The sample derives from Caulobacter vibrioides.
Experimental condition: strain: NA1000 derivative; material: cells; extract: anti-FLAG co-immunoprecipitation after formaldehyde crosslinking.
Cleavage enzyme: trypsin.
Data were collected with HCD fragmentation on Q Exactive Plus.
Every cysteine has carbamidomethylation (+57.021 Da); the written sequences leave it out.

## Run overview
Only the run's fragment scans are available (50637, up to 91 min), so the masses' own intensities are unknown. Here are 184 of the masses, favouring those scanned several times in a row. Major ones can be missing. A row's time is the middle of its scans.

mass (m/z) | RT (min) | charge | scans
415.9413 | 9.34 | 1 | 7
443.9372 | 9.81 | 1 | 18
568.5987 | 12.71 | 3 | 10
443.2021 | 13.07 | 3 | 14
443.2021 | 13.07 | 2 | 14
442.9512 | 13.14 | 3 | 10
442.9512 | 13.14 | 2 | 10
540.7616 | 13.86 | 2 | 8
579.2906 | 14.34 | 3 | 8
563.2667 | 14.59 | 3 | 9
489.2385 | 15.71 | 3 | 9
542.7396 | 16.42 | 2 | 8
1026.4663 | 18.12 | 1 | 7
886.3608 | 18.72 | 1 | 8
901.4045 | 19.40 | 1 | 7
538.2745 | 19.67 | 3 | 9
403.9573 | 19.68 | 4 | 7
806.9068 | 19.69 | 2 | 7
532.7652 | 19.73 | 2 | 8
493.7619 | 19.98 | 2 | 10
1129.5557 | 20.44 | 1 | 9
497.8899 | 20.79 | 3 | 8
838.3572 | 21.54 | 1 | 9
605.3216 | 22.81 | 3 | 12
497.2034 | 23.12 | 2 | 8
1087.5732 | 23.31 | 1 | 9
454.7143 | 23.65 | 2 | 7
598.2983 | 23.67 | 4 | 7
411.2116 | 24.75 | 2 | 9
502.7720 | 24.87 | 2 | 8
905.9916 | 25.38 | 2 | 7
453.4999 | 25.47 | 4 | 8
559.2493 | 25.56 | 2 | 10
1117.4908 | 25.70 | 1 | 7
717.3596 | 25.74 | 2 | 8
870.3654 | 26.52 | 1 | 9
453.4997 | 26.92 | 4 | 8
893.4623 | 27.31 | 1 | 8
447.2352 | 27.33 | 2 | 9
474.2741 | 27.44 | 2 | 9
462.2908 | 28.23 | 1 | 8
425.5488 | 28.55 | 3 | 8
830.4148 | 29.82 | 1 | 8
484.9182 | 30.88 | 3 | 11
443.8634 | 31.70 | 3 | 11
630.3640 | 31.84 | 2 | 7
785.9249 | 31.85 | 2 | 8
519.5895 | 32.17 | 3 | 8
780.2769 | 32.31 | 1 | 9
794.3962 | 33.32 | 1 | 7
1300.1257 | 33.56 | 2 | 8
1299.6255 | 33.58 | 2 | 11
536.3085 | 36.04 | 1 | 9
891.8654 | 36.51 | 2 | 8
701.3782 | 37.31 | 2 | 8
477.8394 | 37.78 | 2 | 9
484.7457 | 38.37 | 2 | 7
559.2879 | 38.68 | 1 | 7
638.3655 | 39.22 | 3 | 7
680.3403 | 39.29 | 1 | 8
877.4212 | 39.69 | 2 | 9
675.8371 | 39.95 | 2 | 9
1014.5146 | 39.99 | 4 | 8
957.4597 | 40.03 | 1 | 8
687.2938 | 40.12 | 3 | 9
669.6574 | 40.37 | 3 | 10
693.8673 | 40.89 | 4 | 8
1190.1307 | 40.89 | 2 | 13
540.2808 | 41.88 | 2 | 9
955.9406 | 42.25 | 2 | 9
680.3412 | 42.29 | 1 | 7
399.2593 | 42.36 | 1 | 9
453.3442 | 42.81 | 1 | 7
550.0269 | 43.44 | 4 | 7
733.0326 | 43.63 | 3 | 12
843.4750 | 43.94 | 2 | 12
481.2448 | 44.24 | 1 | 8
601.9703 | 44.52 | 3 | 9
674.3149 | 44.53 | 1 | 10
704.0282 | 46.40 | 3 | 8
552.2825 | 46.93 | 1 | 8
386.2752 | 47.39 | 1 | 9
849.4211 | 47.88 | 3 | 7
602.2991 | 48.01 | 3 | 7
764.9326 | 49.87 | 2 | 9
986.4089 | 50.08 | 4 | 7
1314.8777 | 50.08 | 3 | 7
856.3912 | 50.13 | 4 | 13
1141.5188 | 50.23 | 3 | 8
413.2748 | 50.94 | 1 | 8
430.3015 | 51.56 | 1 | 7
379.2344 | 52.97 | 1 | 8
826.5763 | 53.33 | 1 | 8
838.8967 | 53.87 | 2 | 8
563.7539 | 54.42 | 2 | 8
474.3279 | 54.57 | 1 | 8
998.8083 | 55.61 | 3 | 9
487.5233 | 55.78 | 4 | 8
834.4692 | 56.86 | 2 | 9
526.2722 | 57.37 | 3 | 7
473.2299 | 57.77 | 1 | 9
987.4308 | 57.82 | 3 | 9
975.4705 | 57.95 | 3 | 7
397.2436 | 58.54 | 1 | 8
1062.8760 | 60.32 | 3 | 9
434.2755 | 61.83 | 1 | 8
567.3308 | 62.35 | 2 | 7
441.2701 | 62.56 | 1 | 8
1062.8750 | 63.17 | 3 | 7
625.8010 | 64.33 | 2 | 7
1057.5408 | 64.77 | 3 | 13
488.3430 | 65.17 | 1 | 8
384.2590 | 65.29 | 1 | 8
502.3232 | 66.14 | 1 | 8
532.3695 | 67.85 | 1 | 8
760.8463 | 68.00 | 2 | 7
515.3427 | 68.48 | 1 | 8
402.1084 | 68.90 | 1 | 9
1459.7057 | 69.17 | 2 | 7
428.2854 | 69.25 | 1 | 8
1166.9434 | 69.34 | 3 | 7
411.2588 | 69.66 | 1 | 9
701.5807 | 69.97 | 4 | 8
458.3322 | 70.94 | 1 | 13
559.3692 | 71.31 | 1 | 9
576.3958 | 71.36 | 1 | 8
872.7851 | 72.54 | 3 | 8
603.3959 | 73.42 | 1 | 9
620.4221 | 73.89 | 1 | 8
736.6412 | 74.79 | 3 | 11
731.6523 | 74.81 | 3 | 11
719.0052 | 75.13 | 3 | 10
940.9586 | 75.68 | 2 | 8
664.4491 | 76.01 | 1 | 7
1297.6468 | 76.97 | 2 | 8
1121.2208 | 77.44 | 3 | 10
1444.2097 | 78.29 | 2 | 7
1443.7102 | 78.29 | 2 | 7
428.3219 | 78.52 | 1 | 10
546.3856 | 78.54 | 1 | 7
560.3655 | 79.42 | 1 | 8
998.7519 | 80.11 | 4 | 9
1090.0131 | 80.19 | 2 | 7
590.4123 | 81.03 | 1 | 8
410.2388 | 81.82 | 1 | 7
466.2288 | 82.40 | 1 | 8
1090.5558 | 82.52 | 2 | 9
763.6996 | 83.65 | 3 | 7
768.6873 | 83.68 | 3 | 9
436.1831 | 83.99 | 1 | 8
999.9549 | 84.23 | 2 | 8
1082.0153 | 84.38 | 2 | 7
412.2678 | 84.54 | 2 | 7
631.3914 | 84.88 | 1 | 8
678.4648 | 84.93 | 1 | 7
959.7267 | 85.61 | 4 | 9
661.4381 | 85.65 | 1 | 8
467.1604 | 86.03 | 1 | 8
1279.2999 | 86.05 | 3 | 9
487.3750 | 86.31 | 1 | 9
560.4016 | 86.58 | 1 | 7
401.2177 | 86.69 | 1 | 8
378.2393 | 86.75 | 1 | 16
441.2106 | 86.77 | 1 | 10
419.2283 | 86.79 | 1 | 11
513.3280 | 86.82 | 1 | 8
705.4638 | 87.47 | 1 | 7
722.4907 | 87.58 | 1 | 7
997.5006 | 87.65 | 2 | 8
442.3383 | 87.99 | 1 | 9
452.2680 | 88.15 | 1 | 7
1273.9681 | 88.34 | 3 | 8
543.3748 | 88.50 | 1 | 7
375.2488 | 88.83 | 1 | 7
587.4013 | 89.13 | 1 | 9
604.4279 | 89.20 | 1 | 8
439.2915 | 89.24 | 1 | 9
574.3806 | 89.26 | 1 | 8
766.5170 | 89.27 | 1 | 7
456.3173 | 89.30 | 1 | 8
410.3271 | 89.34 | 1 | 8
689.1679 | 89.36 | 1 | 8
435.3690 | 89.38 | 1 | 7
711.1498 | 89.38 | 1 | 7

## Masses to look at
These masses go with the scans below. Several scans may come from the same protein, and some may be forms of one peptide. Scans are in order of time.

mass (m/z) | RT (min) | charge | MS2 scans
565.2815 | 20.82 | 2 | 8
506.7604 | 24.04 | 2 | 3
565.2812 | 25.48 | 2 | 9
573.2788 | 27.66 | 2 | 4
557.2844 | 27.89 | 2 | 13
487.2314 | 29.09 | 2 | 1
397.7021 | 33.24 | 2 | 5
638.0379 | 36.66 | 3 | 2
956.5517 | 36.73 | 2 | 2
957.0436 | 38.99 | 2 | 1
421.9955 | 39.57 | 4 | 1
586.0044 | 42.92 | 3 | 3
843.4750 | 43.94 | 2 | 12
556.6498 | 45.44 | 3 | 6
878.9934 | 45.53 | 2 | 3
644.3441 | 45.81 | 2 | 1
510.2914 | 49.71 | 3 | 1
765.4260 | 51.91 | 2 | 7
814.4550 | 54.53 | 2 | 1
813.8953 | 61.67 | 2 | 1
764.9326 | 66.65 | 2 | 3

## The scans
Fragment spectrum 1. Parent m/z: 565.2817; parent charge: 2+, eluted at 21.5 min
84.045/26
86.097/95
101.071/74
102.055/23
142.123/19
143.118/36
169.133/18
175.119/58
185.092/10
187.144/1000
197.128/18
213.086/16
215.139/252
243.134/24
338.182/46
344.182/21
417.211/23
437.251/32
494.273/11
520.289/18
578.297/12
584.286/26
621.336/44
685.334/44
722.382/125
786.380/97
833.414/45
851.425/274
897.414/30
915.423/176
Interpretation: TLETTM[Oxidation]VYR
Match confidence: 0.99
Other contenders: n/a
Protein: Soluble lytic murein transglycosylase SdpA (sdpA, A0A0H3C7P1)
Marked peaks: 175.119 is y(1) | 338.182 is y(2) | 437.251 is y(3) | 584.286 is y(4) | 685.334 is y(5) | 786.380 is y(6) | 915.423 is y(7) | 215.139 is b(2) | 344.182 is b(3) | 520.289 is y(4)-CH4SO | 621.336 is y(5)-CH4SO | 722.382 is y(6)-CH4SO | 851.425 is y(7)-CH4SO | 897.414 is y(7)-H2O | 197.128 is b(2)-H2O | 187.144 is a(2) | 243.134 is int(LE) | 84.045 is imm. E-H2O | 86.097 is imm. L/I | 102.055 is imm. E

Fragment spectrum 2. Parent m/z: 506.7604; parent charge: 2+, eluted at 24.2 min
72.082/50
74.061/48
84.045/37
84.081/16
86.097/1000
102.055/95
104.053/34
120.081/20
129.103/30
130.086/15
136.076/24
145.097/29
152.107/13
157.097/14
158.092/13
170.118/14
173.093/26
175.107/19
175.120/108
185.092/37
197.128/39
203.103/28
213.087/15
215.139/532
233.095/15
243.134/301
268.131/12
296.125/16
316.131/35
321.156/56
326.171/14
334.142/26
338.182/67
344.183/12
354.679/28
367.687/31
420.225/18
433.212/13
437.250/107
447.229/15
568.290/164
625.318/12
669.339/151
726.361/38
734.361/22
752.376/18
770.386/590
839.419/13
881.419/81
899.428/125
Compared with scan 1, this peptide measures about 117.04 Da lighter. The peaks in common include that scan's y(1), y(2) and y(3). Shifted by that mass: scan 1's y(5) to 568.290 (y(4) here), y(6) to 669.339 (y(5) here).
Interpretation: LETTMVYR
Match confidence: 0.99
Other contenders: n/a
Protein: Soluble lytic murein transglycosylase SdpA (sdpA, A0A0H3C7P1)
Marked peaks: 175.120 is y(1) | 338.182 is y(2) | 437.250 is y(3) | 568.290 is y(4) | 669.339 is y(5) | 770.386 is y(6) | 899.428 is y(7) | 243.134 is b(2) | 344.183 is b(3) | 158.092 is y(1)-NH3 | 321.156 is y(2)-NH3 | 420.225 is y(3)-NH3 | 752.376 is y(6)-H2O | 881.419 is y(7)-H2O | 326.171 is b(3)-H2O | 215.139 is a(2) | 175.107 is int(TT-CO) | 185.092 is int(TT-H2O) | 203.103 is int(TT) | 233.095 is int(TM) | 316.131 is int(TTM-H2O) | 334.142 is int(TTM) | 433.212 is int(TTMV) | 72.082 is imm. V | 74.061 is imm. T | 84.045 is imm. E-H2O | 86.097 is imm. L/I | 102.055 is imm. E | 104.053 is imm. M | 136.076 is imm. Y

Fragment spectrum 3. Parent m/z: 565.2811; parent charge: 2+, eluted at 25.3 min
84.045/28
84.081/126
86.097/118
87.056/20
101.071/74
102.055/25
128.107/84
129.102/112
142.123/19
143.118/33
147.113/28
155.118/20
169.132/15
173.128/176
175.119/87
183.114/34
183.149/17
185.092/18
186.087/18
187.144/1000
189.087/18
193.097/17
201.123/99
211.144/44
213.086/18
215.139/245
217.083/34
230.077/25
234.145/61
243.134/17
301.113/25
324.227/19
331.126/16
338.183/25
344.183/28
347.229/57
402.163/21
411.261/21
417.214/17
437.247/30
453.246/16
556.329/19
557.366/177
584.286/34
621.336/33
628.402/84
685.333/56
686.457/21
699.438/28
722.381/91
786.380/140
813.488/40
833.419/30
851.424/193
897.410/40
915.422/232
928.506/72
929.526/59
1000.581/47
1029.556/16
Same precursor as scan 1, but 4 min later. Shared peaks include that scan's b(3), y(1), y(2), y(3), y(4), y(5), y(6) and y(7).
Interpretation: TLETTM[Oxidation]VYR
Match confidence: 0.99
Other contenders: n/a
Protein: Soluble lytic murein transglycosylase SdpA (sdpA, A0A0H3C7P1)
Marked peaks: 175.119 is y(1) | 338.183 is y(2) | 437.247 is y(3) | 584.286 is y(4) | 685.333 is y(5) | 786.380 is y(6) | 915.422 is y(7) | 215.139 is b(2) | 344.183 is b(3) | 621.336 is y(5)-CH4SO | 722.381 is y(6)-CH4SO | 851.424 is y(7)-CH4SO | 897.410 is y(7)-H2O | 187.144 is a(2) | 243.134 is int(LE) | 84.045 is imm. E-H2O | 86.097 is imm. L/I | 102.055 is imm. E
Further peaks fit a co-eluting peptide: VTDNAAPLLSK [z=2] - 147.113 is y(1) | 201.123 is b(2) | 234.145 is y(2) | 347.229 is y(3) | 557.366 is y(5) | 628.402 is y(6) | 699.438 is y(7) | 813.488 is y(8) | 928.506 is y(9) | 1029.556 is y(10)

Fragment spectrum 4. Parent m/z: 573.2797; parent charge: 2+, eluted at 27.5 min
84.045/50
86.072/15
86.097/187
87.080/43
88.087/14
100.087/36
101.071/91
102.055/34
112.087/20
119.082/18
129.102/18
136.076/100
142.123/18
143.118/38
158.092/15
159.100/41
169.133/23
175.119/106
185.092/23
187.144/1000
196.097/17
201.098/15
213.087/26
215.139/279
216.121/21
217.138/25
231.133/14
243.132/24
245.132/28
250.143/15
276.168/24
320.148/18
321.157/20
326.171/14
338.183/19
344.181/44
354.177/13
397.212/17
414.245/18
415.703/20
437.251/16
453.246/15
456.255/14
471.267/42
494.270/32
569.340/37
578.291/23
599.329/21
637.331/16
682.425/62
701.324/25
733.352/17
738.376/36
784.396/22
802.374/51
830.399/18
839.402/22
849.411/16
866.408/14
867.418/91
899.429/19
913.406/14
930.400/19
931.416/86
Compared with scan 1, this peptide measures about 16.00 Da heavier. The peaks in common include that scan's b(2), b(3), y(1), y(2) and y(3). Shifted by that mass: scan 1's y(5) to 701.324, y(6) to 802.374, y(7) to 931.416.
Interpretation: TLETTM[Dioxidation]VYR
Match confidence: 0.90
Other contenders: n/a
Protein: Soluble lytic murein transglycosylase SdpA (sdpA, A0A0H3C7P1)
Marked peaks: 175.119 is y(1) | 338.183 is y(2) | 437.251 is y(3) | 701.324 is y(5) | 802.374 is y(6) | 931.416 is y(7) | 215.139 is b(2) | 344.181 is b(3) | 158.092 is y(1)-NH3 | 321.157 is y(2)-NH3 | 913.406 is y(7)-H2O | 326.171 is b(3)-H2O | 187.144 is a(2) | 243.132 is int(LE) | 84.045 is imm. E-H2O | 86.097 is imm. L/I | 102.055 is imm. E | 112.087 is imm. R-NH3 | 136.076 is imm. Y

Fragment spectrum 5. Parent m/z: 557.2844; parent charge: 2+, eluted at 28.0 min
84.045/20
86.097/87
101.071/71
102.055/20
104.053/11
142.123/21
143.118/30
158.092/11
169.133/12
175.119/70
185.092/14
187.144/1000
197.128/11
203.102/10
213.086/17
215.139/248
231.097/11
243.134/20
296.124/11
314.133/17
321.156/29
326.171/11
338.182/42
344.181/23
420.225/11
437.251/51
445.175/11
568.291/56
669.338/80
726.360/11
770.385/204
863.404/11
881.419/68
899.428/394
Compared with scan 3, this peptide measures about 15.99 Da lighter. Recurring here: that scan's b(2), b(3), y(1), y(2) and y(3). Moved by the same mass: that scan's y(4) to 568.291, y(5) to 669.338, y(6) to 770.385, y(7) to 899.428.
Interpretation: TLETTMVYR
Match confidence: 0.99
Other contenders: n/a
Protein: Soluble lytic murein transglycosylase SdpA (sdpA, A0A0H3C7P1)
Marked peaks: 175.119 is y(1) | 338.182 is y(2) | 437.251 is y(3) | 568.291 is y(4) | 669.338 is y(5) | 770.385 is y(6) | 899.428 is y(7) | 215.139 is b(2) | 344.181 is b(3) | 158.092 is y(1)-NH3 | 321.156 is y(2)-NH3 | 420.225 is y(3)-NH3 | 881.419 is y(7)-H2O | 197.128 is b(2)-H2O | 326.171 is b(3)-H2O | 187.144 is a(2) | 185.092 is int(TT-H2O) | 203.102 is int(TT) | 213.086 is int(ET-H2O) | 231.097 is int(ET) | 243.134 is int(LE) | 84.045 is imm. E-H2O | 86.097 is imm. L/I | 102.055 is imm. E | 104.053 is imm. M

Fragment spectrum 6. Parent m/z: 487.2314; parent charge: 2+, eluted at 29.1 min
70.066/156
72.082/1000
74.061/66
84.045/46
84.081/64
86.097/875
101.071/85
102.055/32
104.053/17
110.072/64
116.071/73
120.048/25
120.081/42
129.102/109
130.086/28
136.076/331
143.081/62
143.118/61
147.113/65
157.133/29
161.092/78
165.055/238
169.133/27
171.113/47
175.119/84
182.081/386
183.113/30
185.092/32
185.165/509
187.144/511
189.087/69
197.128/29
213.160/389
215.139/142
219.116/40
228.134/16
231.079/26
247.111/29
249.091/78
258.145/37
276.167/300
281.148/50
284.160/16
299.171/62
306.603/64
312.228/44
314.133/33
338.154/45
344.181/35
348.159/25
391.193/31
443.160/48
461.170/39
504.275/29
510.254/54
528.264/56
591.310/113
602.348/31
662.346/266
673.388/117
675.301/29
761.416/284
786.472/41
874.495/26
Interpretation: TLETTM[Oxidation]VY
Match confidence: 0.45
Other contenders: n/a
Protein: Soluble lytic murein transglycosylase SdpA (sdpA, A0A0H3C7P1), if the peptide is right
Marked peaks: 182.081 is y(1) | 281.148 is y(2) | 215.139 is b(2) | 344.181 is b(3) | 197.128 is b(2)-H2O | 528.264 is b(5)-H2O | 675.301 is b(6)-H2O | 74.061 is a(1) | 187.144 is a(2) | 219.116 is int(M[Oxidation]V-CO) | 231.079 is int(TM[Oxidation]-H2O) | 247.111 is int(M[Oxidation]V) | 249.091 is int(TM[Oxidation]) | 348.159 is int(TM[Oxidation]V) | 72.082 is imm. V | 84.045 is imm. E-H2O | 86.097 is imm. L/I | 102.055 is imm. E | 104.053 is imm. M | 136.076 is imm. Y

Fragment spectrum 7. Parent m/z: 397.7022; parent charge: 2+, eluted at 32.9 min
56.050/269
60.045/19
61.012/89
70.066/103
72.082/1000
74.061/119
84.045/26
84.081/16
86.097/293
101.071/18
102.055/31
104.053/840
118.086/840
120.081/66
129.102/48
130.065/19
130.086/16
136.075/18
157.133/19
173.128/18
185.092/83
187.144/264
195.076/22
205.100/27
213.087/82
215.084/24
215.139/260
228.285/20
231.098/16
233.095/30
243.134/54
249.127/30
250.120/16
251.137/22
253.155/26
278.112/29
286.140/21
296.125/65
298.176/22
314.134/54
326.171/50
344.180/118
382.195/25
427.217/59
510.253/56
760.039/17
Compared with scan 5, this peptide measures about 319.16 Da lighter. Shared peaks include scan 5's b(2) and b(3). Moved by the same mass: that scan's y(3) to 118.086 (y(1) here), y(4) to 249.127 (y(2) here).
Interpretation: TLETTMV
Match confidence: 0.75
Other contenders: n/a
Protein: Soluble lytic murein transglycosylase SdpA (sdpA, A0A0H3C7P1), if the peptide is right
Marked peaks: 118.086 is y(1) | 249.127 is y(2) | 215.139 is b(2) | 344.180 is b(3) | 326.171 is b(3)-H2O | 427.217 is b(4)-H2O | 74.061 is a(1) | 187.144 is a(2) | 205.100 is int(TM-CO) | 213.087 is int(ET-H2O) | 215.084 is int(TM-H2O) | 231.098 is int(ET) | 233.095 is int(TM) | 243.134 is int(LE) | 72.082 is imm. V | 84.045 is imm. E-H2O | 86.097 is imm. L/I | 102.055 is imm. E | 104.053 is imm. M

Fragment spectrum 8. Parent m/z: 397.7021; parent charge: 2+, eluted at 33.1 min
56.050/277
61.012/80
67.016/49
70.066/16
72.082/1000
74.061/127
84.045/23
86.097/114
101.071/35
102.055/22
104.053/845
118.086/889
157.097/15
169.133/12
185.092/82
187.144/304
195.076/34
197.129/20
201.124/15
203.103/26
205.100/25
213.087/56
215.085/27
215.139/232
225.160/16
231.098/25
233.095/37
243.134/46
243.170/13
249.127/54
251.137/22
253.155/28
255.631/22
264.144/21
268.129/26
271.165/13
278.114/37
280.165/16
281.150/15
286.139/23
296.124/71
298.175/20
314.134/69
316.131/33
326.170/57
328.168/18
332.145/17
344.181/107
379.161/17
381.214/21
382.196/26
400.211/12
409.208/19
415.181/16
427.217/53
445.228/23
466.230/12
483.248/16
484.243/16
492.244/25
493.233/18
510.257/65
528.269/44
Compared with scan 5, this peptide measures about 319.16 Da lighter. Recurring here: that scan's b(2) and b(3). Moved by the same mass: that scan's y(3) to 118.086 (y(1) here), y(4) to 249.127 (y(2) here).
Interpretation: TLETTMV
Match confidence: 0.90
Other contenders: n/a
Protein: Soluble lytic murein transglycosylase SdpA (sdpA, A0A0H3C7P1)
Marked peaks: 118.086 is y(1) | 249.127 is y(2) | 215.139 is b(2) | 344.181 is b(3) | 445.228 is b(4) | 197.129 is b(2)-H2O | 326.170 is b(3)-H2O | 427.217 is b(4)-H2O | 528.269 is b(5)-H2O | 74.061 is a(1) | 187.144 is a(2) | 185.092 is int(TT-H2O) | 203.103 is int(TT) | 205.100 is int(TM-CO) | 213.087 is int(ET-H2O) | 215.085 is int(TM-H2O) | 231.098 is int(ET) | 233.095 is int(TM) | 243.134 is int(LE) | 314.134 is int(ETT-H2O) | 332.145 is int(ETT) | 72.082 is imm. V | 84.045 is imm. E-H2O | 86.097 is imm. L/I | 102.055 is imm. E | 104.053 is imm. M

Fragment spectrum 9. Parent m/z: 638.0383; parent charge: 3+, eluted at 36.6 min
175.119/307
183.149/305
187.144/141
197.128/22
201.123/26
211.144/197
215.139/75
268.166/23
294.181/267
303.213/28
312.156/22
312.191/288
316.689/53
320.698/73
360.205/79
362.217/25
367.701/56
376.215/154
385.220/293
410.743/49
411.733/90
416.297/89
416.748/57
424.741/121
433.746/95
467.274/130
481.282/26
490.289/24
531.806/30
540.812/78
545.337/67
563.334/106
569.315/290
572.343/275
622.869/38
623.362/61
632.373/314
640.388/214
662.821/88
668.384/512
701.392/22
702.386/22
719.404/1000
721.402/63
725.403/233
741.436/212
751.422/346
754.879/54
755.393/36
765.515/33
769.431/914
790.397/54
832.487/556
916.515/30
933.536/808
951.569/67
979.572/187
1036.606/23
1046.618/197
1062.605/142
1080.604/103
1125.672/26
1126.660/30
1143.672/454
Interpretation: ARLNGGVTPLTLSSELKR
Match confidence: 0.99
Other contenders: n/a
Protein: Soluble lytic murein transglycosylase SdpA (sdpA, A0A0H3C7P1)
Marked peaks: 175.119 is y(1) | 303.213 is y(2) | 416.297 is y(3) | 545.337 is y(4) | 632.373 is y(5) | 316.689 is y(5)^2+ | 719.404 is y(6) | 360.205 is y(6)^2+ | 832.487 is y(7) | 416.748 is y(7)^2+ | 933.536 is y(8) | 467.274 is y(8)^2+ | 1046.618 is y(9) | 1143.672 is y(10) | 572.343 is y(10)^2+ | 622.869 is y(11)^2+ | 569.315 is b(6) | 668.384 is b(7) | 769.431 is b(8) | 385.220 is b(8)^2+ | 433.746 is b(9)^2+ | 979.572 is b(10) | 490.289 is b(10)^2+ | 540.812 is b(11)^2+ | 701.392 is y(6)-H2O | 916.515 is y(8)-NH3 | 1125.672 is y(10)-H2O | 563.334 is y(10)-H2O^2+ | 751.422 is b(8)-H2O | 376.215 is b(8)-H2O^2+ | 424.741 is b(9)-H2O^2+ | 481.282 is b(10)-H2O^2+ | 1062.605 is b(11)-H2O | 531.806 is b(11)-H2O^2+ | 640.388 is a(7) | 741.436 is a(8) | 951.569 is a(10) | 183.149 is int(PL-CO) | 187.144 is int(LT-CO) | 197.128 is int(LT-H2O) | 201.123 is int(VT) | 211.144 is int(PL) | 215.139 is int(LT) | 294.181 is int(TPL-H2O) | 312.191 is int(TPL)

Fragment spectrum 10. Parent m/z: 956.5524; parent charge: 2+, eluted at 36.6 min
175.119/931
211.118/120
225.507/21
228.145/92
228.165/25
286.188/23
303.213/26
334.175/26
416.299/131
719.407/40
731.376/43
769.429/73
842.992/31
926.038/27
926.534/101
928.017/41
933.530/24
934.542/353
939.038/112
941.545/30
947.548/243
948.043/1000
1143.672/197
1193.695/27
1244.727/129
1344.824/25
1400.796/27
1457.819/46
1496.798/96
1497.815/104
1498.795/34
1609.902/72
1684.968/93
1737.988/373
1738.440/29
The same neutral mass as scan 9, in a different charge state and at about the same time. The peaks in common include scan 9's b(8), y(1), y(2), y(3), y(6), y(8) and y(10).
Interpretation: ARLNGGVTPLTLSSELKR
Match confidence: 0.99
Other contenders: n/a
Protein: Soluble lytic murein transglycosylase SdpA (sdpA, A0A0H3C7P1)
Marked peaks: 175.119 is y(1) | 303.213 is y(2) | 416.299 is y(3) | 719.407 is y(6) | 933.530 is y(8) | 1143.672 is y(10) | 1244.727 is y(11) | 1400.796 is y(13) | 1457.819 is y(14) | 1684.968 is y(16) | 842.992 is y(16)^2+ | 228.145 is b(2) | 769.429 is b(8) | 1193.695 is b(12) | 1496.798 is b(15) | 1609.902 is b(16) | 1737.988 is b(17) | 286.188 is y(2)-NH3 | 211.118 is b(2)-NH3 | 947.548 is p-H2O^2+ | 948.043 is p-NH3^2+

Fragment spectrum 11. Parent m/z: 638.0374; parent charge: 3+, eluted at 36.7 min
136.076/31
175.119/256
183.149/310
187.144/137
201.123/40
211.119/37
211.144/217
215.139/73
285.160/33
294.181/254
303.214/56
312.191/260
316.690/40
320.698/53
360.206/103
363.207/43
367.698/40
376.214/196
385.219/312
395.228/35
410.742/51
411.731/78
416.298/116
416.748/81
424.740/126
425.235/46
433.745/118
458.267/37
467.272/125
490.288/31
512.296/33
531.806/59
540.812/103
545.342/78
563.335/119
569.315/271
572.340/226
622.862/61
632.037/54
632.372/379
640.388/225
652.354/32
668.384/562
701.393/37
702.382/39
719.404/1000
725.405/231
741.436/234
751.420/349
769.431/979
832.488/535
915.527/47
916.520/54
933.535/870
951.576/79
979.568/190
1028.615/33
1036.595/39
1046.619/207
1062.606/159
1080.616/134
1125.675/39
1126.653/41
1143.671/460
The same neutral mass as scan 10, at another charge and at about the same time. The peaks in common include scan 10's b(8), y(1), y(2), y(3), y(6), y(8) and y(10).
Interpretation: ARLNGGVTPLTLSSELKR
Match confidence: 0.99
Other contenders: n/a
Protein: Soluble lytic murein transglycosylase SdpA (sdpA, A0A0H3C7P1)
Marked peaks: 175.119 is y(1) | 303.214 is y(2) | 416.298 is y(3) | 545.342 is y(4) | 632.372 is y(5) | 316.690 is y(5)^2+ | 719.404 is y(6) | 360.206 is y(6)^2+ | 832.488 is y(7) | 416.748 is y(7)^2+ | 933.535 is y(8) | 467.272 is y(8)^2+ | 1046.619 is y(9) | 1143.671 is y(10) | 572.340 is y(10)^2+ | 622.862 is y(11)^2+ | 512.296 is b(5) | 569.315 is b(6) | 285.160 is b(6)^2+ | 668.384 is b(7) | 769.431 is b(8) | 385.219 is b(8)^2+ | 433.745 is b(9)^2+ | 979.568 is b(10) | 490.288 is b(10)^2+ | 1080.616 is b(11) | 540.812 is b(11)^2+ | 701.393 is y(6)-H2O | 702.382 is y(6)-NH3 | 915.527 is y(8)-H2O | 458.267 is y(8)-H2O^2+ | 1028.615 is y(9)-H2O | 1126.653 is y(10)-NH3 | 563.335 is y(10)-H2O^2+ | 211.119 is b(2)-NH3 | 751.420 is b(8)-H2O | 376.214 is b(8)-H2O^2+ | 424.740 is b(9)-H2O^2+ | 425.235 is b(9)-NH3^2+ | 1062.606 is b(11)-H2O | 531.806 is b(11)-H2O^2+ | 640.388 is a(7) | 741.436 is a(8) | 951.576 is a(10) | 632.037 is p-H2O^3+ | 183.149 is int(PL-CO) | 187.144 is int(LT-CO) | 201.123 is int(VT) | 211.144 is int(PL) | 215.139 is int(LT) | 294.181 is int(TPL-H2O) | 312.191 is int(TPL)

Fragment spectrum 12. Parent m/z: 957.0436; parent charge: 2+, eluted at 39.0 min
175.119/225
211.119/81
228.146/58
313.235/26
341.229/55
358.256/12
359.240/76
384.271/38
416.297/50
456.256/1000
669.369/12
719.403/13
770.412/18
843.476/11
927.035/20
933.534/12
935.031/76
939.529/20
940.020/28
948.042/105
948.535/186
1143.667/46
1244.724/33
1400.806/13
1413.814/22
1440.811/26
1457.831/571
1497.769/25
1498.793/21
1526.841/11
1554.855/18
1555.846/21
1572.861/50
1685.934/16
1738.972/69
Against scan 9, this peptide measures about 0.98 Da heavier. Shared peaks include that scan's y(1), y(3), y(6), y(8) and y(10). Shifted by that mass: that scan's b(7) to 669.369, b(8) to 770.412.
Interpretation: ARLN[Deamidated]GGVTPLTLSSELKR
Match confidence: 0.99
Other contenders: n/a
Protein: Soluble lytic murein transglycosylase SdpA (sdpA, A0A0H3C7P1)
Marked peaks: 175.119 is y(1) | 416.297 is y(3) | 719.403 is y(6) | 933.534 is y(8) | 1143.667 is y(10) | 1244.724 is y(11) | 1400.806 is y(13) | 1457.831 is y(14) | 1572.861 is y(15) | 1685.934 is y(16) | 843.476 is y(16)^2+ | 228.146 is b(2) | 341.229 is b(3) | 456.256 is b(4) | 669.369 is b(7) | 770.412 is b(8) | 1738.972 is b(17) | 1440.811 is y(14)-NH3 | 1554.855 is y(15)-H2O | 1555.846 is y(15)-NH3 | 211.119 is b(2)-NH3 | 313.235 is a(3) | 948.042 is p-H2O^2+ | 948.535 is p-NH3^2+

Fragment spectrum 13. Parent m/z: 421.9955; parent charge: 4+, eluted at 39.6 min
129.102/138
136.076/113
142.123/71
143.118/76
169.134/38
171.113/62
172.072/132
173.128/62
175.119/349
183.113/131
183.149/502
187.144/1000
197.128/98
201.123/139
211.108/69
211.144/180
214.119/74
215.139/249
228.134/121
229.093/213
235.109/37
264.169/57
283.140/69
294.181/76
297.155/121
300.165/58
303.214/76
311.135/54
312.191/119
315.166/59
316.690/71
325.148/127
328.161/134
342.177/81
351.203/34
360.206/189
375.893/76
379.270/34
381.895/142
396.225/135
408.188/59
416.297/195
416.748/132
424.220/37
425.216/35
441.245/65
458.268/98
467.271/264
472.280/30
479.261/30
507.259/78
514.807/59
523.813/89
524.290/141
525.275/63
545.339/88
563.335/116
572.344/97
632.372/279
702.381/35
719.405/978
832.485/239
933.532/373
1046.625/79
Compared with scan 10, this peptide measures about 227.14 Da lighter. Recurring here: scan 10's y(1), y(2), y(3), y(6) and y(8).
Interpretation: LNGGVTPLTLSSELKR
Match confidence: 0.99
Other contenders: n/a
Protein: Soluble lytic murein transglycosylase SdpA (sdpA, A0A0H3C7P1)
Marked peaks: 175.119 is y(1) | 303.214 is y(2) | 416.297 is y(3) | 545.339 is y(4) | 632.372 is y(5) | 316.690 is y(5)^2+ | 719.405 is y(6) | 360.206 is y(6)^2+ | 832.485 is y(7) | 416.748 is y(7)^2+ | 933.532 is y(8) | 467.271 is y(8)^2+ | 1046.625 is y(9) | 523.813 is y(9)^2+ | 572.344 is y(10)^2+ | 381.895 is y(10)^3+ | 228.134 is b(2) | 342.177 is b(4) | 441.245 is b(5) | 264.169 is y(4)-H2O^2+ | 702.381 is y(6)-NH3 | 351.203 is y(6)-H2O^2+ | 458.268 is y(8)-H2O^2+ | 514.807 is y(9)-H2O^2+ | 563.335 is y(10)-H2O^2+ | 211.108 is b(2)-NH3 | 325.148 is b(4)-NH3 | 424.220 is b(5)-NH3 | 172.072 is int(NG) | 173.128 is int(VT-CO) | 183.113 is int(VT-H2O) | 183.149 is int(PL-CO) | 187.144 is int(LT-CO) | 197.128 is int(LT-H2O) | 201.123 is int(VT) | 211.144 is int(PL) | 214.119 is int(GGV) | 215.139 is int(LT) | 229.093 is int(NGG) | 294.181 is int(TPL-H2O) | 312.191 is int(TPL) | 315.166 is int(GGVT) | 328.161 is int(NGGV)

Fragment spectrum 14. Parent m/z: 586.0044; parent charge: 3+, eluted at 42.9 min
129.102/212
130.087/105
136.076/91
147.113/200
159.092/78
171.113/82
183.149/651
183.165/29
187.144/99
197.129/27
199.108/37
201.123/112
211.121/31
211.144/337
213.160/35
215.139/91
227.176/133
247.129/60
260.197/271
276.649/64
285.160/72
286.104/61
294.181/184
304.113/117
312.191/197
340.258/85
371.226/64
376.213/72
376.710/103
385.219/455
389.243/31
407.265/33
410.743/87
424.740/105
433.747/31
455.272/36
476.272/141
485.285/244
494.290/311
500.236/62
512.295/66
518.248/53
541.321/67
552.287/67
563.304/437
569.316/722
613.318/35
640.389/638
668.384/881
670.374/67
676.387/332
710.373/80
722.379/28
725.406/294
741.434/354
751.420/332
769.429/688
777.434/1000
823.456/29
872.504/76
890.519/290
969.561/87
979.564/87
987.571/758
Against scan 10, the neutral mass is about 156.10 Da lighter. Recurring here: that scan's b(8). Moved by the same mass: that scan's y(2) to 147.113 (y(1) here), y(3) to 260.197 (y(2) here), y(6) to 563.304 (y(5) here), y(8) to 777.434 (y(7) here), y(10) to 987.571 (y(9) here).
Interpretation: ARLNGGVTPLTLSSELK
Match confidence: 0.99
Other contenders: n/a
Protein: Soluble lytic murein transglycosylase SdpA (sdpA, A0A0H3C7P1)
Marked peaks: 147.113 is y(1) | 260.197 is y(2) | 389.243 is y(3) | 476.272 is y(4) | 563.304 is y(5) | 676.387 is y(6) | 777.434 is y(7) | 890.519 is y(8) | 987.571 is y(9) | 494.290 is y(9)^2+ | 455.272 is b(4) | 512.295 is b(5) | 569.316 is b(6) | 285.160 is b(6)^2+ | 668.384 is b(7) | 769.429 is b(8) | 385.219 is b(8)^2+ | 433.747 is b(9)^2+ | 979.564 is b(10) | 129.102 is y(1)-H2O | 130.087 is y(1)-NH3 | 371.226 is y(3)-H2O | 872.504 is y(8)-H2O | 969.561 is y(9)-H2O | 485.285 is y(9)-H2O^2+ | 211.121 is b(2)-NH3 | 552.287 is b(6)-NH3 | 276.649 is b(6)-NH3^2+ | 751.420 is b(8)-H2O | 376.213 is b(8)-H2O^2+ | 376.710 is b(8)-NH3^2+ | 424.740 is b(9)-H2O^2+ | 541.321 is a(6) | 640.389 is a(7) | 741.434 is a(8) | 171.113 is int(TP-CO) | 183.149 is int(PL-CO) | 187.144 is int(LT-CO) | 197.129 is int(LT-H2O) | 199.108 is int(TP) | 201.123 is int(VT) | 211.144 is int(PL) | 215.139 is int(LT) | 286.104 is int(SSE-H2O) | 294.181 is int(TPL-H2O) | 304.113 is int(SSE) | 312.191 is int(TPL)

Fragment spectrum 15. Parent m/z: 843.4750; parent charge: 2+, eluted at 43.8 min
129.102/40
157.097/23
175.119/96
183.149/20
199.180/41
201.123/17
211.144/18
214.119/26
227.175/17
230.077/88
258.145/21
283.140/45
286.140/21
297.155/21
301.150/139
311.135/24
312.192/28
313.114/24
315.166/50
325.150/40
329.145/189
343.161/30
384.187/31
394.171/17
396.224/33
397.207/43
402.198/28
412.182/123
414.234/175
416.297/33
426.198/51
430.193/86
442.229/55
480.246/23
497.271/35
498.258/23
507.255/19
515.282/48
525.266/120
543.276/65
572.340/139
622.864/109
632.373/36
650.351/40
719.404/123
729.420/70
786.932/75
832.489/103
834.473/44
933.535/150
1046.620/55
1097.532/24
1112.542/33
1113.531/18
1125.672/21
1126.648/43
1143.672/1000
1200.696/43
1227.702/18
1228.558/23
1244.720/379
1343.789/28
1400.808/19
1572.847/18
Against scan 13, the neutral mass is about 0.98 Da heavier. Shared peaks include scan 13's y(1), y(3), y(5), y(6), y(7), y(8), y(9) and y(10)^2+. Shifted by that mass: scan 13's b(4) to 343.161, b(5) to 442.229.
Interpretation: LN[Deamidated]GGVTPLTLSSELKR
Match confidence: 0.99
Other contenders: n/a
Protein: Soluble lytic murein transglycosylase SdpA (sdpA, A0A0H3C7P1)
Marked peaks: 175.119 is y(1) | 416.297 is y(3) | 632.373 is y(5) | 719.404 is y(6) | 832.489 is y(7) | 933.535 is y(8) | 1046.620 is y(9) | 1143.672 is y(10) | 572.340 is y(10)^2+ | 1244.720 is y(11) | 622.864 is y(11)^2+ | 1343.789 is y(12) | 1400.808 is y(13) | 729.420 is y(14)^2+ | 1572.847 is y(15) | 786.932 is y(15)^2+ | 286.140 is b(3) | 343.161 is b(4) | 442.229 is b(5) | 543.276 is b(6) | 1125.672 is y(10)-H2O | 1126.648 is y(10)-NH3 | 1227.702 is y(11)-NH3 | 325.150 is b(4)-H2O | 525.266 is b(6)-H2O | 201.123 is a(2) | 258.145 is a(3) | 315.166 is a(4) | 414.234 is a(5) | 515.282 is a(6) | 834.473 is p-H2O^2+ | 129.102 is int(GV-CO) | 157.097 is int(GV) | 183.149 is int(PL-CO) | 211.144 is int(PL) | 214.119 is int(GGV) | 230.077 is int(N[Deamidated]GG) | 312.192 is int(TPL) | 329.145 is int(N[Deamidated]GGV)

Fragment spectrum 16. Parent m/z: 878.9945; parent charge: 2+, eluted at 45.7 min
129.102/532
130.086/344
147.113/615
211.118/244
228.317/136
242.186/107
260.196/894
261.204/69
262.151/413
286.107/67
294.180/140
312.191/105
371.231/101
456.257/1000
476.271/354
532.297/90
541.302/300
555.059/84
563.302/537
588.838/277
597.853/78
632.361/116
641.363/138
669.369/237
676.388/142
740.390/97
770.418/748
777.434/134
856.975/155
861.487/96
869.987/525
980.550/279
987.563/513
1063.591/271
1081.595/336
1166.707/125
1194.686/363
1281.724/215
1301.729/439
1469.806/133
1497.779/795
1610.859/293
Relative to scan 14, the neutral mass is about 0.98 Da heavier. Recurring here: scan 14's y(1), y(2), y(4), y(5), y(6), y(7) and y(9). Moved by the same mass: that scan's b(4) to 456.257, b(7) to 669.369, b(8) to 770.418, b(10) to 980.550.
Interpretation: ARLN[Deamidated]GGVTPLTLSSELK
Match confidence: 0.98
Other contenders: n/a
Protein: Soluble lytic murein transglycosylase SdpA (sdpA, A0A0H3C7P1)
Marked peaks: 147.113 is y(1) | 260.196 is y(2) | 476.271 is y(4) | 563.302 is y(5) | 676.388 is y(6) | 777.434 is y(7) | 987.563 is y(9) | 1301.729 is y(13) | 456.257 is b(4) | 669.369 is b(7) | 770.418 is b(8) | 980.550 is b(10) | 1081.595 is b(11) | 541.302 is b(11)^2+ | 1194.686 is b(12) | 597.853 is b(12)^2+ | 1281.724 is b(13) | 641.363 is b(13)^2+ | 1497.779 is b(15) | 1610.859 is b(16) | 129.102 is y(1)-H2O | 130.086 is y(1)-NH3 | 242.186 is y(2)-H2O | 371.231 is y(3)-H2O | 211.118 is b(2)-NH3 | 1063.591 is b(11)-H2O | 532.297 is b(11)-H2O^2+ | 588.838 is b(12)-H2O^2+ | 632.361 is b(13)-H2O^2+ | 740.390 is b(15)-H2O^2+ | 869.987 is p-H2O^2+ | 294.180 is int(TPL-H2O) | 312.191 is int(TPL)

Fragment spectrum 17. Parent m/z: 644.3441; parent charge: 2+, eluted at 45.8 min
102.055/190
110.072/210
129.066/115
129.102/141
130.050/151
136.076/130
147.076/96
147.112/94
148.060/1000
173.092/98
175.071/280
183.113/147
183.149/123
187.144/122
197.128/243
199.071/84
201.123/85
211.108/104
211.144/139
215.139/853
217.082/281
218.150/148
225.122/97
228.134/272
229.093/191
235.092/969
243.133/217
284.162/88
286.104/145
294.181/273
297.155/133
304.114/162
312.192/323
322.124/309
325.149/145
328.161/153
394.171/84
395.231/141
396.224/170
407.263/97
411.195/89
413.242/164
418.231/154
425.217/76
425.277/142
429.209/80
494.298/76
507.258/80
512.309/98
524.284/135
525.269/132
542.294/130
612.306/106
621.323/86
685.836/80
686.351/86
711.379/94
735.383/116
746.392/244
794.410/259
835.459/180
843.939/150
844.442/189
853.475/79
Against scan 13, the neutral mass is about 397.28 Da lighter. Shared peaks include that scan's b(2). Shifted by that mass: scan 13's y(4) to 148.060 (y(1) here), y(5) to 235.092 (y(2) here), y(6) to 322.124 (y(3) here).
Interpretation: LNGGVTPLTLSSE
Match confidence: 0.99
Other contenders: n/a
Protein: Soluble lytic murein transglycosylase SdpA (sdpA, A0A0H3C7P1)
Marked peaks: 148.060 is y(1) | 235.092 is y(2) | 322.124 is y(3) | 746.392 is y(7) | 228.134 is b(2) | 542.294 is b(6) | 853.475 is b(9) | 130.050 is y(1)-H2O | 217.082 is y(2)-H2O | 304.114 is y(3)-H2O | 211.108 is b(2)-NH3 | 325.149 is b(4)-NH3 | 524.284 is b(6)-H2O | 525.269 is b(6)-NH3 | 835.459 is b(9)-H2O | 229.093 is int(NGG) | 294.181 is int(TPL-H2O) | 312.192 is int(TPL) | 328.161 is int(NGGV) | 413.242 is int(TPLT) | 425.277 is int(PLTL) | 512.309 is int(PLTLS) | 102.055 is imm. E

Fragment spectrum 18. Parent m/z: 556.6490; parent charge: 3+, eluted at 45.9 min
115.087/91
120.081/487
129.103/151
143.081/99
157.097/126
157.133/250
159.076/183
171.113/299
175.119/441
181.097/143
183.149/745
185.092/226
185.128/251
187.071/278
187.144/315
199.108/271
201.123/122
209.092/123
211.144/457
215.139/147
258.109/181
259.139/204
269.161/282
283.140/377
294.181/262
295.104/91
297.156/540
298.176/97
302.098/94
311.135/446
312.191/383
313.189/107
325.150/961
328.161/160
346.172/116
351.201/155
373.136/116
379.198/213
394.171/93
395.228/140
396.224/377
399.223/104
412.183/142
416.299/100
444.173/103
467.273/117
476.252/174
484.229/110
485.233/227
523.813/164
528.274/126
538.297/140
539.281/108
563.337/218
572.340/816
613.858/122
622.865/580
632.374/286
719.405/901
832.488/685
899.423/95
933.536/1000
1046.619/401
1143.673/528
Against scan 13, the neutral mass is about 17.03 Da lighter. The peaks in common include that scan's y(5), y(6), y(7), y(8), y(8)^2+, y(9), y(9)^2+ and y(10)^2+. Moved by the same mass: that scan's b(4) to 325.150.
Interpretation: LN[Ammonia-loss]GGVTPLTLSSELKR
Match confidence: 0.70
Other contenders: n/a
Protein: Soluble lytic murein transglycosylase SdpA (sdpA, A0A0H3C7P1), if the peptide is right
Marked peaks: 175.119 is y(1) | 416.299 is y(3) | 632.374 is y(5) | 719.405 is y(6) | 832.488 is y(7) | 933.536 is y(8) | 467.273 is y(8)^2+ | 1046.619 is y(9) | 523.813 is y(9)^2+ | 1143.673 is y(10) | 572.340 is y(10)^2+ | 622.865 is y(11)^2+ | 325.150 is b(4) | 351.201 is y(6)-H2O^2+ | 563.337 is y(10)-H2O^2+ | 613.858 is y(11)-H2O^2+ | 297.156 is a(4) | 129.103 is int(GV-CO) | 157.097 is int(GV) | 171.113 is int(TP-CO) | 181.097 is int(TP-H2O) | 183.149 is int(PL-CO) | 187.144 is int(LT-CO) | 199.108 is int(TP) | 201.123 is int(VT) | 211.144 is int(PL) | 215.139 is int(LT) | 294.181 is int(TPL-H2O) | 298.176 is int(VTP) | 311.135 is int(N[Ammonia-loss]GGV) | 312.191 is int(TPL)

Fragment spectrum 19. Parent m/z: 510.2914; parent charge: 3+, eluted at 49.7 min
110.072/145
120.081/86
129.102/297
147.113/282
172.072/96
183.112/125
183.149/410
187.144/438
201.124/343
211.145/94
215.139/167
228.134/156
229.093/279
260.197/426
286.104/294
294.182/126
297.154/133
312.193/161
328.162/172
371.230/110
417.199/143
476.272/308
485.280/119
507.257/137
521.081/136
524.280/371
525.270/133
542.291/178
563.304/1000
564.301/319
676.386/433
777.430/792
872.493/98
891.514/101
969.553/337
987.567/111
Against scan 13, the neutral mass is about 156.10 Da lighter. Recurring here: that scan's b(2). Shifted by that mass: that scan's y(2) to 147.113 (y(1) here), y(3) to 260.197 (y(2) here), y(5) to 476.272 (y(4) here), y(6) to 563.304 (y(5) here), y(7) to 676.386 (y(6) here).
Interpretation: LNGGVTPLTLSSELK
Match confidence: 0.99
Other contenders: n/a
Protein: Soluble lytic murein transglycosylase SdpA (sdpA, A0A0H3C7P1)
Marked peaks: 147.113 is y(1) | 260.197 is y(2) | 476.272 is y(4) | 563.304 is y(5) | 676.386 is y(6) | 777.430 is y(7) | 987.567 is y(9) | 228.134 is b(2) | 542.291 is b(6) | 129.102 is y(1)-H2O | 371.230 is y(3)-H2O | 969.553 is y(9)-H2O | 485.280 is y(9)-H2O^2+ | 524.280 is b(6)-H2O | 525.270 is b(6)-NH3 | 172.072 is int(NG) | 183.112 is int(VT-H2O) | 183.149 is int(PL-CO) | 187.144 is int(LT-CO) | 201.124 is int(VT) | 211.145 is int(PL) | 215.139 is int(LT) | 229.093 is int(NGG) | 294.182 is int(TPL-H2O) | 312.193 is int(TPL) | 328.162 is int(NGGV) | 417.199 is int(LSSE)

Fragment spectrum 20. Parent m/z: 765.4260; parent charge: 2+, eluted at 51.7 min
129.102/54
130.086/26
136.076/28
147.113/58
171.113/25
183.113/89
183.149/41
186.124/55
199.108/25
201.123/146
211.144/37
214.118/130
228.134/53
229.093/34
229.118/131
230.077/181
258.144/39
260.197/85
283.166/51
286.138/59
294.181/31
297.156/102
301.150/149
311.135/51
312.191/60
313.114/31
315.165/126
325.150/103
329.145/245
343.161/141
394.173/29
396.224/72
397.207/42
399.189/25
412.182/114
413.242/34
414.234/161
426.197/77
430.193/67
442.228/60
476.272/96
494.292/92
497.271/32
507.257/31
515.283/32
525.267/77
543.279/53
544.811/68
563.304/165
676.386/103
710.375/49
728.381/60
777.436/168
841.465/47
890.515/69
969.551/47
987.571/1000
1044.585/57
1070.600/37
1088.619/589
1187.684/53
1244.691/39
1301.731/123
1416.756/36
Against scan 19, the neutral mass is about 0.99 Da heavier. Shared peaks include scan 19's y(1), y(2), y(4), y(5), y(6), y(7) and y(9). Moved by the same mass: that scan's b(2) to 229.118, b(6) to 543.279.
Interpretation: LN[Deamidated]GGVTPLTLSSELK
Match confidence: 0.99
Other contenders: n/a
Protein: Soluble lytic murein transglycosylase SdpA (sdpA, A0A0H3C7P1)
Marked peaks: 147.113 is y(1) | 260.197 is y(2) | 476.272 is y(4) | 563.304 is y(5) | 676.386 is y(6) | 777.436 is y(7) | 890.515 is y(8) | 987.571 is y(9) | 494.292 is y(9)^2+ | 1088.619 is y(10) | 544.811 is y(10)^2+ | 1187.684 is y(11) | 1301.731 is y(13) | 1416.756 is y(14) | 229.118 is b(2) | 286.138 is b(3) | 343.161 is b(4) | 442.228 is b(5) | 543.279 is b(6) | 129.102 is y(1)-H2O | 130.086 is y(1)-NH3 | 969.551 is y(9)-H2O | 1070.600 is y(10)-H2O | 325.150 is b(4)-H2O | 525.267 is b(6)-H2O | 201.123 is a(2) | 258.144 is a(3) | 315.165 is a(4) | 414.234 is a(5) | 515.283 is a(6) | 171.113 is int(TP-CO) | 183.149 is int(PL-CO) | 199.108 is int(TP) | 211.144 is int(PL) | 214.118 is int(GGV) | 230.077 is int(N[Deamidated]GG) | 294.181 is int(TPL-H2O) | 312.191 is int(TPL) | 329.145 is int(N[Deamidated]GGV) | 413.242 is int(TPLT)

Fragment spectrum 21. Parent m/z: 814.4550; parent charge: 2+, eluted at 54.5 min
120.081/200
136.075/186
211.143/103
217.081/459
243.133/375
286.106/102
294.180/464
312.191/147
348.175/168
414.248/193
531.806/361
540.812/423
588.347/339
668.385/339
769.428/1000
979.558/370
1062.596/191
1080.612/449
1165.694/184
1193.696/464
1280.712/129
Relative to scan 14, the neutral mass is about 128.10 Da lighter. Recurring here: scan 14's b(7), b(8) and b(10). Moved by the same mass: scan 14's y(4) to 348.175 (y(3) here).
Interpretation: ARLNGGVTPLTLSSEL
Match confidence: 0.90
Other contenders: n/a
Protein: Soluble lytic murein transglycosylase SdpA (sdpA, A0A0H3C7P1)
Marked peaks: 348.175 is y(3) | 668.385 is b(7) | 769.428 is b(8) | 979.558 is b(10) | 1080.612 is b(11) | 540.812 is b(11)^2+ | 1193.696 is b(12) | 1280.712 is b(13) | 243.133 is y(2)-H2O | 1062.596 is b(11)-H2O | 531.806 is b(11)-H2O^2+ | 588.347 is b(12)-H2O^2+ | 1165.694 is a(12) | 211.143 is int(PL) | 217.081 is int(SE) | 294.180 is int(TPL-H2O) | 312.191 is int(TPL)

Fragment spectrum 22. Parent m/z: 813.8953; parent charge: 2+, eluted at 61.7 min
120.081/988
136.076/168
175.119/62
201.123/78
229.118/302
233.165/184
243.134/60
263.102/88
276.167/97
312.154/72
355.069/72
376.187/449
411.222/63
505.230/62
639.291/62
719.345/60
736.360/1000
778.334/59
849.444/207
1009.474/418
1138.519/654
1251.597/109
Interpretation: LDFIECIPFSETR
Match confidence: 0.99
Other contenders: n/a
Protein: Soluble lytic murein transglycosylase SdpA (sdpA, A0A0H3C7P1)
Marked peaks: 175.119 is y(1) | 276.167 is y(2) | 736.360 is y(6) | 849.444 is y(7) | 1009.474 is y(8) | 1138.519 is y(9) | 1251.597 is y(10) | 229.118 is b(2) | 376.187 is b(3) | 778.334 is b(6) | 201.123 is a(2) | 243.134 is int(IE) | 263.102 is int(DF) | 505.230 is int(DFIE) | 120.081 is imm. F

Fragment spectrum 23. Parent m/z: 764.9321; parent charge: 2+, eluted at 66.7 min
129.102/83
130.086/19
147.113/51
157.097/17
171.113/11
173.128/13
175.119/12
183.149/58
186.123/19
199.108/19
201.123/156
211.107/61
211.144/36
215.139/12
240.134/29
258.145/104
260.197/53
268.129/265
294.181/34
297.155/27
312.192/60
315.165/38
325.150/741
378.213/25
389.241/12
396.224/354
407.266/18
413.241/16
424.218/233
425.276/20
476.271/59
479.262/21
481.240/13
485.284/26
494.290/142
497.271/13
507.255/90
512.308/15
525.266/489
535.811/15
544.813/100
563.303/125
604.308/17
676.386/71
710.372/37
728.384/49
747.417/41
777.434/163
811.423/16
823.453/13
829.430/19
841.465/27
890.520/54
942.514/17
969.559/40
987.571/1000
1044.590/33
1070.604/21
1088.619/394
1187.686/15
The same neutral mass as scan 19, in a different charge state, but 17 min later. Recurring here: scan 19's y(1), y(2), y(4), y(5), y(6), y(7) and y(9).
Interpretation: LNGGVTPLTLSSELK
Match confidence: 0.98
Other contenders: n/a
Protein: Soluble lytic murein transglycosylase SdpA (sdpA, A0A0H3C7P1)
Marked peaks: 147.113 is y(1) | 260.197 is y(2) | 389.241 is y(3) | 476.271 is y(4) | 563.303 is y(5) | 676.386 is y(6) | 777.434 is y(7) | 890.520 is y(8) | 987.571 is y(9) | 494.290 is y(9)^2+ | 1088.619 is y(10) | 544.813 is y(10)^2+ | 1187.686 is y(11) | 129.102 is y(1)-H2O | 130.086 is y(1)-NH3 | 969.559 is y(9)-H2O | 485.284 is y(9)-H2O^2+ | 1070.604 is y(10)-H2O | 535.811 is y(10)-H2O^2+ | 211.107 is b(2)-NH3 | 268.129 is b(3)-NH3 | 325.150 is b(4)-NH3 | 424.218 is b(5)-NH3 | 525.266 is b(6)-NH3 | 157.097 is int(GV) | 171.113 is int(TP-CO) | 173.128 is int(VT-CO) | 183.149 is int(PL-CO) | 199.108 is int(TP) | 201.123 is int(VT) | 211.144 is int(PL) | 215.139 is int(LT) | 240.134 is int(GVT-H2O) | 258.145 is int(GVT) | 294.181 is int(TPL-H2O) | 312.192 is int(TPL) | 315.165 is int(GGVT) | 413.241 is int(TPLT) | 425.276 is int(PLTL) | 512.308 is int(PLTLS)

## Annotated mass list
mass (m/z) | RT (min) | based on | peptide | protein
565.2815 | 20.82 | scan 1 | TLETTM[Oxidation]VYR | sdpA
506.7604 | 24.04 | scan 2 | LETTMVYR | sdpA
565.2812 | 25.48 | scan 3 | TLETTM[Oxidation]VYR | sdpA
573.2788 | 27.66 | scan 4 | TLETTM[Dioxidation]VYR | sdpA
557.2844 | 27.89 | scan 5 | TLETTMVYR | sdpA
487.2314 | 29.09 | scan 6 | TLETTM[Oxidation]VY (only a guess) | sdpA, if the peptide is right
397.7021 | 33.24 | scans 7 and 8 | TLETTMV | sdpA
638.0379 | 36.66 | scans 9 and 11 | ARLNGGVTPLTLSSELKR | sdpA
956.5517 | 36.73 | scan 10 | ARLNGGVTPLTLSSELKR | sdpA
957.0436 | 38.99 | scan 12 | ARLN[Deamidated]GGVTPLTLSSELKR | sdpA
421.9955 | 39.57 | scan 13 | LNGGVTPLTLSSELKR | sdpA
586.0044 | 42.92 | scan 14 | ARLNGGVTPLTLSSELK | sdpA
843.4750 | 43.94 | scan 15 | LN[Deamidated]GGVTPLTLSSELKR | sdpA
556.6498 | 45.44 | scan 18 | LN[Ammonia-loss]GGVTPLTLSSELKR (uncertain) | sdpA, if the peptide is right
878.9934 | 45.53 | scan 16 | ARLN[Deamidated]GGVTPLTLSSELK | sdpA
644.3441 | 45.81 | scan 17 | LNGGVTPLTLSSE | sdpA
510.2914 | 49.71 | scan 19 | LNGGVTPLTLSSELK | sdpA
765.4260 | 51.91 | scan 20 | LN[Deamidated]GGVTPLTLSSELK | sdpA
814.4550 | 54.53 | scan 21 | ARLNGGVTPLTLSSEL | sdpA
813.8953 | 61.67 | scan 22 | LDFIECIPFSETR | sdpA
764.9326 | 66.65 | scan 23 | LNGGVTPLTLSSELK | sdpA

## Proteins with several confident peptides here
- Scans 1, 2, 3, 4, 5, 8, 9, 10, 11, 12, 13, 14, 15, 16, 17, 19, 20, 21, 22 and 23: 10 peptides of Soluble lytic murein transglycosylase SdpA (sdpA, A0A0H3C7P1). These scans cover residues 636-648 and 654-680 of its 699 residues. Scans 6, 7 and 18 may belong here too.